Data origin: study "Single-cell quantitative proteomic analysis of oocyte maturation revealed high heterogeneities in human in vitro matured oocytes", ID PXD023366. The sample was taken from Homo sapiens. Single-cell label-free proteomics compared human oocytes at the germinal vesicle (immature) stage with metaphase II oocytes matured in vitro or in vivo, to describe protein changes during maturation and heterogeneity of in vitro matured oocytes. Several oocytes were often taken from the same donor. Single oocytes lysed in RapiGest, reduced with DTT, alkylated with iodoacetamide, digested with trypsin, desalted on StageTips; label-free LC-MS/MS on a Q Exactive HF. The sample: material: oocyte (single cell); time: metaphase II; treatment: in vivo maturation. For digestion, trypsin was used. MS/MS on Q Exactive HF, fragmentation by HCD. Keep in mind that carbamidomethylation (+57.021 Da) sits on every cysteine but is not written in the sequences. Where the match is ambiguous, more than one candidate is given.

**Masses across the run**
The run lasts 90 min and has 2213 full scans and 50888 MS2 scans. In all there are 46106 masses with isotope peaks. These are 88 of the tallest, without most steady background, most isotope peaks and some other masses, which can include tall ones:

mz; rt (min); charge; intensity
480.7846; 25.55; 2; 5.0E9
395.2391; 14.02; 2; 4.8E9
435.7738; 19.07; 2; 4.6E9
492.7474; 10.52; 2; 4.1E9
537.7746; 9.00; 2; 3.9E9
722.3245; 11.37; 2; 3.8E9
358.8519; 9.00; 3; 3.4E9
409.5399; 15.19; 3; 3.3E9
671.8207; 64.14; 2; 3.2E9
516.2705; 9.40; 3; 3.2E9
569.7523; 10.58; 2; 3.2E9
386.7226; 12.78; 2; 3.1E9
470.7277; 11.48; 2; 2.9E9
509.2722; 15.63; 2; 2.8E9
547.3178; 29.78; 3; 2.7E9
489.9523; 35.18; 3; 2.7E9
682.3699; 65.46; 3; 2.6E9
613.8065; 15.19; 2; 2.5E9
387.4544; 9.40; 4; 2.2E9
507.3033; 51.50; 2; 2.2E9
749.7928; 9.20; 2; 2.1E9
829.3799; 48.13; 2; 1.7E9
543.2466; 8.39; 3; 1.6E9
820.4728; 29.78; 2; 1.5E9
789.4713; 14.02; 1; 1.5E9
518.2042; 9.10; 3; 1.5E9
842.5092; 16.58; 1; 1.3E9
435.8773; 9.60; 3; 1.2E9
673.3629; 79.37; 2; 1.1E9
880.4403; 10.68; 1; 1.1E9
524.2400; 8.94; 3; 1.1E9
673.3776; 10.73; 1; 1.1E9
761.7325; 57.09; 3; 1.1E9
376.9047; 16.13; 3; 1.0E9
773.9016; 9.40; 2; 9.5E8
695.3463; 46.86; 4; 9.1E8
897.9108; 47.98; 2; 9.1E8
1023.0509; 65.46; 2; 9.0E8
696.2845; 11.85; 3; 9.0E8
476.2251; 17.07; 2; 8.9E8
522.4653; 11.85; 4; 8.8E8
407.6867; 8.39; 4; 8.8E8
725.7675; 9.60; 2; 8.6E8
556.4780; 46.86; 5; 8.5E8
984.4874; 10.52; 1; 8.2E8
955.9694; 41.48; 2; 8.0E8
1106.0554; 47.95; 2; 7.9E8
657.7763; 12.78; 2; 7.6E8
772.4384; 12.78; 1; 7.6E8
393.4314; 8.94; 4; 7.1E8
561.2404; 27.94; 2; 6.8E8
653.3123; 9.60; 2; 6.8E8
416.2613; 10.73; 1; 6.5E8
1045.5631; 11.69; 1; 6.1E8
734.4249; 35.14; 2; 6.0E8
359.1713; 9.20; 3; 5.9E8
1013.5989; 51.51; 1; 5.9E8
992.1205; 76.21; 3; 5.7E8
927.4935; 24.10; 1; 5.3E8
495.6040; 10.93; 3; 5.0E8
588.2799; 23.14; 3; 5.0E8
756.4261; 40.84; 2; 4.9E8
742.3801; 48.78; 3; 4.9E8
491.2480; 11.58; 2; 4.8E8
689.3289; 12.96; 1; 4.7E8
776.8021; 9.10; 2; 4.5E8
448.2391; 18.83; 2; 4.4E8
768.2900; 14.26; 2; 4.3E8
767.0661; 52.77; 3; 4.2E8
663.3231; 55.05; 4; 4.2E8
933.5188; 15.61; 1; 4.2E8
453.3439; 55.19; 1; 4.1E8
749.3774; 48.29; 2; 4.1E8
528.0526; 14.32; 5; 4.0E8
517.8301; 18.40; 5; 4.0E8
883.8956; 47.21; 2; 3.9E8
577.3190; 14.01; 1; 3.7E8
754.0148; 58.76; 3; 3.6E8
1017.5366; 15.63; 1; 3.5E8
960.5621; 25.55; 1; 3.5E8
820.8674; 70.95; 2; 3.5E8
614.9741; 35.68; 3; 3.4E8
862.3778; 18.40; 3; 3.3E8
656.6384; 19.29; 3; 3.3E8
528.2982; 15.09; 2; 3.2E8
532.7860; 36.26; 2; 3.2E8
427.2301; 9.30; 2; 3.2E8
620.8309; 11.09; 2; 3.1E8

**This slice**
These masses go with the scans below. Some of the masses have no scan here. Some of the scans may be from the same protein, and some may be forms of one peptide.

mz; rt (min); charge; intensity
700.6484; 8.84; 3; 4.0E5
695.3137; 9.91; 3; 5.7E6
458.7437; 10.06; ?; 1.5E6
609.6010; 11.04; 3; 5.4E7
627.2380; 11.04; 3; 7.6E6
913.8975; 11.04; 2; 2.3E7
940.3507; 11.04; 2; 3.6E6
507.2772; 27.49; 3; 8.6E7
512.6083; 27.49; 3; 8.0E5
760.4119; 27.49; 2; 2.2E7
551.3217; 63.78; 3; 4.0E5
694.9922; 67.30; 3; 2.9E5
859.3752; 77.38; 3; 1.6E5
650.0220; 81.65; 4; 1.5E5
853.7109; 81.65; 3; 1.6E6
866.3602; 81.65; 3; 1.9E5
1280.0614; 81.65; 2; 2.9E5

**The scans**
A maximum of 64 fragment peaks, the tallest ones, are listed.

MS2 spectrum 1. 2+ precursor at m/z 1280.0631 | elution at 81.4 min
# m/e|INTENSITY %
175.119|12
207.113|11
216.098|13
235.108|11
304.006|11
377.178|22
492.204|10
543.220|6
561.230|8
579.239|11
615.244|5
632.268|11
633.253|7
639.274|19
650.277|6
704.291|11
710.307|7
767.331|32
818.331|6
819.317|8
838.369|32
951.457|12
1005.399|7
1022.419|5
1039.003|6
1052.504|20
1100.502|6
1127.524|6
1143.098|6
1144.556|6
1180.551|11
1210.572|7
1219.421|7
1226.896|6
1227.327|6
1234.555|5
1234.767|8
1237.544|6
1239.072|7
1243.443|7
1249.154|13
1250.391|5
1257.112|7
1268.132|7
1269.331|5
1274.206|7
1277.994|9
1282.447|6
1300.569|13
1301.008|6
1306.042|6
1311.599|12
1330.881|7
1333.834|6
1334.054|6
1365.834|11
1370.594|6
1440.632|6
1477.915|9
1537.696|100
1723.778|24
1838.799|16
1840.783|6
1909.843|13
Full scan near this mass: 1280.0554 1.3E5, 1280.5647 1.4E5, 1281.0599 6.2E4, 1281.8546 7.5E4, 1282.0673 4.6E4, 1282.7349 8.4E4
ID: SFENTAADWPEMQTLAGAFDSDR (very high, 99%)
Assigned peaks: {"y1": 175.12, "a2": 207.11, "internal NT": 216.10, "b2": 235.11, "y3": 377.18, "y4": 492.20, "b5-H2O": 561.23, "b5": 579.24, "b6-H2O": 632.27, "b6-NH3": 633.25, "y5": 639.27, "b6": 650.28, "b7-NH3": 704.29, "y6": 710.31, "y7": 767.33, "b8-H2O": 818.33, "b8-NH3": 819.32, "y8": 838.37, "y9": 951.46, "b9-NH3": 1005.40, "b9": 1022.42, "y10": 1052.50, "y11": 1180.55, "y12": 1311.60, "y13": 1440.63, "y14": 1537.70, "y15": 1723.78, "y16": 1838.80, "y17": 1909.84}

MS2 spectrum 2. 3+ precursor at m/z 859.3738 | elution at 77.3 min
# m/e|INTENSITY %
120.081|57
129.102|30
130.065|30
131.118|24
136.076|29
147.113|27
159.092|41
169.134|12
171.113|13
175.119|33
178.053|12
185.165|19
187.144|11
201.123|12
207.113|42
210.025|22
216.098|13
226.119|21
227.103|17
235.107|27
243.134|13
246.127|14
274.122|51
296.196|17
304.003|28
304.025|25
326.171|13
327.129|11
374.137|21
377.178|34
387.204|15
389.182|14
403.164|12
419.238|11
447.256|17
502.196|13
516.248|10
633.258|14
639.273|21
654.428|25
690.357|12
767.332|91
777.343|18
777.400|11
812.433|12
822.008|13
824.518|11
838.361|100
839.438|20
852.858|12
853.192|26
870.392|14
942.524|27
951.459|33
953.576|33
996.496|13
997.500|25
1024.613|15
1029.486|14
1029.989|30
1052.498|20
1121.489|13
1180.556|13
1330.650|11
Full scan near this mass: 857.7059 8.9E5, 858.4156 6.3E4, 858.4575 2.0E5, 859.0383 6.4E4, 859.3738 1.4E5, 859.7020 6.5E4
ID: SFENTAADWPEM[+15.9949]QTLAGAFDSDR isolated at M+1 (moderate, 70%); else SFEN[+0.9840]TAADWPEM[+15.9949]QTLAGAFDSDR (very low, 30%)
Assigned peaks (first sequence): {"immonium F": 120.08, "immonium W": 159.09, "y1": 175.12, "a2": 207.11, "b2": 235.11, "internal PEM[+15.9949]": 374.14, "y3": 377.18, "internal PEM[+15.9949]Q": 502.20, "y5": 639.27, "y7": 767.33, "y14++": 777.34, "y8": 838.36, "y15++": 870.39, "y9": 951.46, "y10": 1052.50, "y11": 1180.56}

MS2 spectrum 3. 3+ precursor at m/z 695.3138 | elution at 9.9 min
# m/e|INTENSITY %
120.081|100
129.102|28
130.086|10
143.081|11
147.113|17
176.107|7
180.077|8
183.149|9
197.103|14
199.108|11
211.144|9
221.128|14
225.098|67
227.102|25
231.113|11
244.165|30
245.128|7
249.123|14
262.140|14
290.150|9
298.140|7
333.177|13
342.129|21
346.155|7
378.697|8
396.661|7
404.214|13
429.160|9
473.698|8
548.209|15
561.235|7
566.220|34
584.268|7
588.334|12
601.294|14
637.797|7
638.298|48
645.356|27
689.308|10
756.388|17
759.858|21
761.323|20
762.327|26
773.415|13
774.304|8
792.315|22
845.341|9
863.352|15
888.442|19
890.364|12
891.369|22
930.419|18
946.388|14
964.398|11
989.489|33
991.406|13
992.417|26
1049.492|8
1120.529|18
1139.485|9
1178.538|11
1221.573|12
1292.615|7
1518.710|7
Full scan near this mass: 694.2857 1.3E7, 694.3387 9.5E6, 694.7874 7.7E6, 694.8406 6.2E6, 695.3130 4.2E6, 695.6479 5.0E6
ID: HSPEDPEATMTDQGPSKEK (very high, 99%)
Assigned peaks: {"y1-H2O": 129.10, "y1-NH3": 130.09, "y1": 147.11, "a2": 197.10, "internal PE-CO": 199.11, "b2": 225.10, "internal PE": 227.10, "internal PEA": 298.14, "internal PED": 342.13, "y7-NH3++": 378.70, "b7++": 396.66, "internal SPED": 429.16, "b9-H2O++": 473.70, "b5-H2O": 548.21, "b5": 566.22, "y5": 588.33, "y12-NH3++": 638.30, "y6": 645.36, "parent-H2O+++": 689.31, "y7-NH3": 756.39, "y14++": 759.86, "y7": 773.42, "b7-H2O": 774.30, "b7": 792.32, "b8-H2O": 845.34, "b8": 863.35, "y8": 888.44, "y17++": 930.42, "b9-H2O": 946.39, "b9": 964.40, "y9": 989.49, "y10": 1120.53, "y11": 1221.57, "y12": 1292.62, "y14": 1518.71}

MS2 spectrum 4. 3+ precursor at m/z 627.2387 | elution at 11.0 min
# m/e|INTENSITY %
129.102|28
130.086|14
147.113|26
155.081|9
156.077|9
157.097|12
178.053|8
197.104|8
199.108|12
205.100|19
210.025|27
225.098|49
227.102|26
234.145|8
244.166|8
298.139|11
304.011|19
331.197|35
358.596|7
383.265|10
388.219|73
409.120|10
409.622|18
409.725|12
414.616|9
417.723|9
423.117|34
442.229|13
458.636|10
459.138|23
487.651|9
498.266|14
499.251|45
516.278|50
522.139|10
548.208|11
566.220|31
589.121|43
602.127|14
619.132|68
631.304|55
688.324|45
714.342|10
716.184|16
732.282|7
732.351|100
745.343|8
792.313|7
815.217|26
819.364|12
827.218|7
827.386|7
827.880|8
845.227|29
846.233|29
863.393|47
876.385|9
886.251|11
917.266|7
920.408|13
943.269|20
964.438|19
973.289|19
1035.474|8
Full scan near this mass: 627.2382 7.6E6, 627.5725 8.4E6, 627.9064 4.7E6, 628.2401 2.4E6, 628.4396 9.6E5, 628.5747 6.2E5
ID: HSPEDPEATMTDQGPSK and an iron(III) ion in place of three protons (+52.911 Da), position not fixed by the fragments (high, 90%)
Assigned peaks: {"y1-H2O": 129.10, "y1-NH3": 130.09, "y1": 147.11, "internal GP": 155.08, "y3-H2O++": 157.10, "a2": 197.10, "internal PE-CO": 199.11, "b2": 225.10, "internal PE": 227.10, "y2": 234.15, "internal PEA": 298.14, "y3": 331.20, "b6++": 358.60, "y4": 388.22, "b7++": 423.12, "b8++": 458.64, "y5-H2O": 498.27, "y5-NH3": 499.25, "y5": 516.28, "b5": 619.13, "y6": 631.30, "y7-H2O": 714.34, "b6": 716.18, "y7": 732.35, "b7-H2O": 827.22, "b7": 845.23, "b7 isotope": 846.23, "y8": 863.39, "y9": 964.44, "y10": 1035.47}

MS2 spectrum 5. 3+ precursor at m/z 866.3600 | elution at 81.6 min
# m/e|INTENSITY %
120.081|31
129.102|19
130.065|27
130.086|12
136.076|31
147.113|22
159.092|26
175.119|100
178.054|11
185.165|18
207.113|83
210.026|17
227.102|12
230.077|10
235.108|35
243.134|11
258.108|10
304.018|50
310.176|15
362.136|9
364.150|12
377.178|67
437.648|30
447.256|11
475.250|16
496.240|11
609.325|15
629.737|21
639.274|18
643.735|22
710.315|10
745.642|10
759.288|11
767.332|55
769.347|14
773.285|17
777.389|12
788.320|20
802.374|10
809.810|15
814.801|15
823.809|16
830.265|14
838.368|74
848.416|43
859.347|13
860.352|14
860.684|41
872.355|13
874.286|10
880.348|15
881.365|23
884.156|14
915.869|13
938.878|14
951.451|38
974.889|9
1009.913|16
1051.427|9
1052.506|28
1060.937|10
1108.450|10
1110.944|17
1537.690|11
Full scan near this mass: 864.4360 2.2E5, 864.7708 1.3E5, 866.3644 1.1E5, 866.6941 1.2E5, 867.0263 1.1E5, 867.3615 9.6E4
Against scan 1, the neutral mass is about 37.95 Da heavier. The peaks in common include that scan's y3, y5, y6, y7, y8, y9, y10 and y14.
ID: SFENTAADWPEMQTLAGAFDSDR plus a calcium ion in place of two protons (+37.947 Da), site not determined (high, 90%)
Assigned peaks: {"immonium F": 120.08, "immonium W": 159.09, "y1": 175.12, "a2": 207.11, "internal PE": 227.10, "b2": 235.11, "b3": 364.15, "y3": 377.18, "y5": 639.27, "y6": 710.32, "y7": 767.33, "y14++": 769.35, "y21+++": 788.32, "y8": 838.37, "parent-H2O+++": 860.35, "parent-NH3+++": 860.68, "b8": 874.29, "y16++": 938.88, "y9": 951.45, "y18++": 1009.91, "y19-H2O++": 1051.43, "y10": 1052.51, "y20-H2O++": 1108.45, "y14": 1537.69}

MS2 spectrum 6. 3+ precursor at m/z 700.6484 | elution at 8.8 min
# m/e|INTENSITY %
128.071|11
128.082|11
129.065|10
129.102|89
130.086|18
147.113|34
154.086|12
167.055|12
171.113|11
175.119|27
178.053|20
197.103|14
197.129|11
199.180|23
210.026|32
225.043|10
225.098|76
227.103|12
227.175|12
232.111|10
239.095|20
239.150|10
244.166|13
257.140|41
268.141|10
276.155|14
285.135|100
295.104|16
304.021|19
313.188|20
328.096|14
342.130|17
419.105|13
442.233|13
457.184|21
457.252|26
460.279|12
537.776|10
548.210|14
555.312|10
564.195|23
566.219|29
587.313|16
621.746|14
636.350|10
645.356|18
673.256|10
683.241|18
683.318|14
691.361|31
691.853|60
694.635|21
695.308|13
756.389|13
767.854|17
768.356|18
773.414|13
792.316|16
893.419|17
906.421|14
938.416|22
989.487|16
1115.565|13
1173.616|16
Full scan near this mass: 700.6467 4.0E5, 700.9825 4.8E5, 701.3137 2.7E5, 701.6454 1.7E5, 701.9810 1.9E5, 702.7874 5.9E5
Against scan 3, the neutral mass is about 16.00 Da heavier. The peaks in common include that scan's b2, b5, b7, y1, y6, y7 and y9. Shifted by that mass, divided by the ion's charge: that scan's y14++ to 767.85, y17++ to 938.42.
ID: HSPEDPEATM[+15.9949]TDQGPSKEK (high, 90%)
Assigned peaks: {"y1-H2O": 129.10, "y1-NH3": 130.09, "y1": 147.11, "a2": 197.10, "b2": 225.10, "y2": 276.16, "internal PSK": 313.19, "internal PED": 342.13, "b5-H2O": 548.21, "b5": 566.22, "y6": 645.36, "parent-H2O+++": 694.64, "y7-NH3": 756.39, "y14++": 767.85, "y14++ isotope": 768.36, "y7": 773.41, "b7": 792.32, "y17-CH4SO++": 906.42, "y17++": 938.42, "y9": 989.49}

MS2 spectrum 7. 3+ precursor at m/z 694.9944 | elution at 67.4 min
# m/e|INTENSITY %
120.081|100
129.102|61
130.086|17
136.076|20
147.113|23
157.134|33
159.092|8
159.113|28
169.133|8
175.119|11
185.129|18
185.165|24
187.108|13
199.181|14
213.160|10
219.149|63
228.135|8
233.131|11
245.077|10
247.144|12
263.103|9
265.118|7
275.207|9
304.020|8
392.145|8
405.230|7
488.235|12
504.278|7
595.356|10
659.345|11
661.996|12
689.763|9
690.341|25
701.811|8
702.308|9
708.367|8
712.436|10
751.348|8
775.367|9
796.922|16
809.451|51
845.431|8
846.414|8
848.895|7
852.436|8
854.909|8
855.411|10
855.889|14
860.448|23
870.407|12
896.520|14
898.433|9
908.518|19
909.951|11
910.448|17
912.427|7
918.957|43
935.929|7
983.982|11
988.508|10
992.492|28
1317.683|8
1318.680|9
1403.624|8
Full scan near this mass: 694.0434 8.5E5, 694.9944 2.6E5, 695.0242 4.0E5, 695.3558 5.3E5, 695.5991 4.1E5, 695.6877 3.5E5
ID: SVFDGDDLM[+15.9949]VQGLGESELR (high, 90%)
Assigned peaks: {"immonium F": 120.08, "a2": 159.11, "y1": 175.12, "b2": 187.11, "internal GLG": 228.14, "y4": 504.28, "y6": 690.34, "y8": 860.45, "y9": 988.51}

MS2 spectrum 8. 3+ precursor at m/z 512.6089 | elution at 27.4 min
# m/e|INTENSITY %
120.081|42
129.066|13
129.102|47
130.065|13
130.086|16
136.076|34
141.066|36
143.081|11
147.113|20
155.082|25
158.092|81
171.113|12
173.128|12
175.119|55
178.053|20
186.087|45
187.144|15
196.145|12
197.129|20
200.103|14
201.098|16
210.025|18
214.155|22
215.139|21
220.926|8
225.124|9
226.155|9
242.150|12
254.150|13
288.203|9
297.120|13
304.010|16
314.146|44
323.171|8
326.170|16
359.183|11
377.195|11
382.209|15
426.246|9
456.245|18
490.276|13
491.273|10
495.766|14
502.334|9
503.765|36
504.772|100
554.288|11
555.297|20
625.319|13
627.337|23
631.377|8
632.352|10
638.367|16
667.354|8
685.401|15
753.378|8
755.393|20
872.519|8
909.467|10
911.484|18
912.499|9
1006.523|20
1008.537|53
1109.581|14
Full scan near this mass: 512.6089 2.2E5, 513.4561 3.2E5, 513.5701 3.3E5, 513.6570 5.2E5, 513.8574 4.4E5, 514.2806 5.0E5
ID: NAQITPGVQHLW[+15.9949]R (high, 90%)
Assigned peaks: {"internal PG": 155.08, "a2": 158.09, "y1": 175.12, "b2": 186.09, "internal IT-CO": 187.14, "internal IT-H2O": 197.13, "internal AQ": 200.10, "internal QI-CO": 214.16, "internal IT": 215.14, "internal QI": 242.15, "internal PGV": 254.15, "b3-NH3": 297.12, "b3": 314.15, "y2-H2O": 359.18, "y2": 377.20, "internal PGVQ": 382.21, "y7++": 456.25, "y3": 490.28, "y8++": 504.77, "y9++": 555.30, "y4": 627.34, "internal PGVQHL": 632.35, "y11-NH3++": 667.35, "y5": 755.39, "y7": 911.48, "y8": 1008.54, "y9": 1109.58}

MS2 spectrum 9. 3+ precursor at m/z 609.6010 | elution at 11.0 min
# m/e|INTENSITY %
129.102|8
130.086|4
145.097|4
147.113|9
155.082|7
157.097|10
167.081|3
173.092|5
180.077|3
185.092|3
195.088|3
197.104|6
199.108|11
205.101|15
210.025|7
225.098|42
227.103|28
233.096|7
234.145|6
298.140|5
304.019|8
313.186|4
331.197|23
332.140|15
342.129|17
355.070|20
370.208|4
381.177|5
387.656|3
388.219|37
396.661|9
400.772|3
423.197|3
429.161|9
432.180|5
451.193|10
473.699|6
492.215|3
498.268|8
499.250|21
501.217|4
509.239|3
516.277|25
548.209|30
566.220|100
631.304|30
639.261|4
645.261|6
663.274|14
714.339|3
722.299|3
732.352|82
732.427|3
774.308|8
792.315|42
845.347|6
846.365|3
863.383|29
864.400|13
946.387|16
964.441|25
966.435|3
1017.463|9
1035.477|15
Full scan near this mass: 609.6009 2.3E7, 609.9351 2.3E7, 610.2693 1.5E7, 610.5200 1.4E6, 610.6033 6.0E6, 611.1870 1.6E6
Against scan 4, this peptide measures about 52.91 Da lighter. The peaks in common include scan 4's y2, y3, y4, y5, y6, y7, y9 and y10. Moved by the same mass, divided by the ion's charge: that scan's b5 to 566.22, b6 to 663.27, b6++ to 332.14, b7 to 792.32, b7++ to 396.66.
ID: HSPEDPEATMTDQGPSK (very high, 99%)
Assigned peaks: {"y1-H2O": 129.10, "y1-NH3": 130.09, "internal AT-CO": 145.10, "y1": 147.11, "internal GP": 155.08, "y3-H2O++": 157.10, "internal SP-H2O": 167.08, "internal AT": 173.09, "internal SP": 185.09, "a2": 197.10, "internal PE-CO": 199.11, "internal TM-CO": 205.10, "b2": 225.10, "internal PE": 227.10, "internal TM": 233.10, "y2": 234.15, "internal PEA": 298.14, "y3-H2O": 313.19, "y3": 331.20, "b6++": 332.14, "internal PED": 342.13, "y4-H2O": 370.21, "b7-H2O++": 387.66, "y4": 388.22, "b7++": 396.66, "y8-H2O++": 423.20, "internal SPED": 429.16, "b8++": 432.18, "b4": 451.19, "b9-H2O++": 473.70, "y5-H2O": 498.27, "y5-NH3": 499.25, "y10-H2O++": 509.24, "y5": 516.28, "b5-H2O": 548.21, "b5": 566.22, "y6": 631.30, "internal PEDPEA": 639.26, "b6-H2O": 645.26, "b6": 663.27, "y7-H2O": 714.34, "y7": 732.35, "b7-H2O": 774.31, "b7": 792.32, "b8-H2O": 845.35, "y8-NH3": 846.37, "b9-H2O": 946.39, "y9": 964.44, "y10-H2O": 1017.46, "y10": 1035.48}

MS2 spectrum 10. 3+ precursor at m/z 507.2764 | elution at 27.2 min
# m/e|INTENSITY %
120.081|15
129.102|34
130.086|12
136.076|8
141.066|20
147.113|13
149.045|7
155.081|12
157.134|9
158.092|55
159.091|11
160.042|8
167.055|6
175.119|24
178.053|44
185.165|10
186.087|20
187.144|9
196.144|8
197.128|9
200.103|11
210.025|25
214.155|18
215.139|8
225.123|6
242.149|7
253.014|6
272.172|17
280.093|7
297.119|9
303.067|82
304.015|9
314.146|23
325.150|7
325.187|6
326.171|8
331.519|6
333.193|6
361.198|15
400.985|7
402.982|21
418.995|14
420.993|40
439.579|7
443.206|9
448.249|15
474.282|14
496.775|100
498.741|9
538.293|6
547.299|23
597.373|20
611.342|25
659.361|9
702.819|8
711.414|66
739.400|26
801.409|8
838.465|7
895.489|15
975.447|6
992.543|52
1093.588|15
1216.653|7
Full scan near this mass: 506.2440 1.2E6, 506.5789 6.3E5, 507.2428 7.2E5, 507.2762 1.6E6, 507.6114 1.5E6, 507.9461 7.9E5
Relative to scan 8, the neutral mass is about 16.00 Da lighter. Recurring here: scan 8's b2, b3 and y1. Shifted by that mass: scan 8's y2 to 361.20, y3 to 474.28, y4 to 611.34, y5 to 739.40, y7 to 895.49.
ID: NAQITPGVQHLWR (very high, 99%)
Assigned peaks: {"internal PG": 155.08, "a2": 158.09, "immonium W": 159.09, "y1": 175.12, "b2": 186.09, "internal IT-CO": 187.14, "internal IT-H2O": 197.13, "internal AQ": 200.10, "internal QI-CO": 214.16, "internal IT": 215.14, "internal QI": 242.15, "b3-NH3": 297.12, "b3": 314.15, "y2": 361.20, "y7++": 448.25, "y3": 474.28, "y8++": 496.78, "y9-H2O++": 538.29, "y9++": 547.30, "y4": 611.34, "y11-NH3++": 659.36, "y5": 739.40, "y6": 838.47, "y7": 895.49, "y8": 992.54, "y9": 1093.59}

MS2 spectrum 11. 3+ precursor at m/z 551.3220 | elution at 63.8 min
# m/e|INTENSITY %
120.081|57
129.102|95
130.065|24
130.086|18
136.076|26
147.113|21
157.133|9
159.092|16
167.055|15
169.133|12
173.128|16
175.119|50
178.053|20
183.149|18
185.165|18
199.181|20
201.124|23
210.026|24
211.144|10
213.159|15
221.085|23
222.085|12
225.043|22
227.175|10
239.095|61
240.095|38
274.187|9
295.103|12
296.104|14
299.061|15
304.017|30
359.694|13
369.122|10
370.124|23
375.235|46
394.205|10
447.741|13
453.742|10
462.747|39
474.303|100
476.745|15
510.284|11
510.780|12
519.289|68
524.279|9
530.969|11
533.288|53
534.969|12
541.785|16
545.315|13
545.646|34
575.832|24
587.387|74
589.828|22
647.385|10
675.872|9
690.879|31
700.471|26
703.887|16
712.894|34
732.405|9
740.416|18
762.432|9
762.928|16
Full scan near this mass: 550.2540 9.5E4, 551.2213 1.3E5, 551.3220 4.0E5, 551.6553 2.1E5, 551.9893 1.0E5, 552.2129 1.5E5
ID: KVLLPESFLIVTVR with a calcium ion in place of two protons (+37.947 Da); the site is not settled (high, 90%)
Assigned peaks: {"immonium F": 120.08, "y1": 175.12, "b2-NH3": 211.14, "y2": 274.19, "b6++": 359.69, "y3": 375.24, "b7-H2O++": 394.21, "y4": 474.30, "b8++": 476.75, "b9-H2O++": 524.28, "b9++": 533.29, "parent-H2O+++": 545.32, "parent-NH3+++": 545.65, "y5": 587.39, "b10++": 589.83, "y6": 700.47, "y12-H2O++": 703.89, "y12++": 712.89, "y13++": 762.43, "y13++ isotope": 762.93}

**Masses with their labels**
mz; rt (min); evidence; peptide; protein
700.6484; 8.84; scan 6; HSPEDPEATM[+15.9949]TDQGPSKEK; NLRP5
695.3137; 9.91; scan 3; HSPEDPEATMTDQGPSKEK; NLRP5
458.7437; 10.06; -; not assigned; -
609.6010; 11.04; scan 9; HSPEDPEATMTDQGPSK; NLRP5
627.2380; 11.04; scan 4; HSPEDPEATMTDQGPSK and an iron(III) ion in place of three protons (+52.911 Da), position not fixed by the fragments; NLRP5
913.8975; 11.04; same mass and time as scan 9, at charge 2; HSPEDPEATMTDQGPSK; NLRP5
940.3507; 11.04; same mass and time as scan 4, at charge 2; HSPEDPEATMTDQGPSK, carrying an iron(III) ion in place of three protons (+52.911 Da) at an undetermined site; NLRP5
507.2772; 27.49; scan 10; NAQITPGVQHLWR; NLRP5
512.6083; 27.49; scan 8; NAQITPGVQHLW[+15.9949]R; NLRP5
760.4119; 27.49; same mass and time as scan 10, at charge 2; NAQITPGVQHLWR; NLRP5
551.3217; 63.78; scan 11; KVLLPESFLIVTVR plus a calcium ion in place of two protons (+37.947 Da), site not determined; NLRP5
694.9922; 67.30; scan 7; SVFDGDDLM[+15.9949]VQGLGESELR; NLRP5
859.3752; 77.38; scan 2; SFENTAADWPEM[+15.9949]QTLAGAFDSDR isolated at M+1 (uncertain); NLRP5
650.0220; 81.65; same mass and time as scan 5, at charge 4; SFENTAADWPEMQTLAGAFDSDR plus a calcium ion in place of two protons (+37.947 Da), site not determined; NLRP5
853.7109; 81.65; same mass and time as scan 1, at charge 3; SFENTAADWPEMQTLAGAFDSDR; NLRP5
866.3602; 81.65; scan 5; SFENTAADWPEMQTLAGAFDSDR with a calcium ion in place of two protons (+37.947 Da) (unlocalised); NLRP5
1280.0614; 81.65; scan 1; SFENTAADWPEMQTLAGAFDSDR; NLRP5

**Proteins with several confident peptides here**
- Scans 1, 2, 3, 4, 5, 6, 7, 8, 9, 10 and 11: 6 peptides of NACHT, LRR and PYD domains-containing protein 5 (NLRP5, P59047). These scans cover residues 149-167, 252-274, 397-410, 544-562 and 819-831 of its 1200 residues.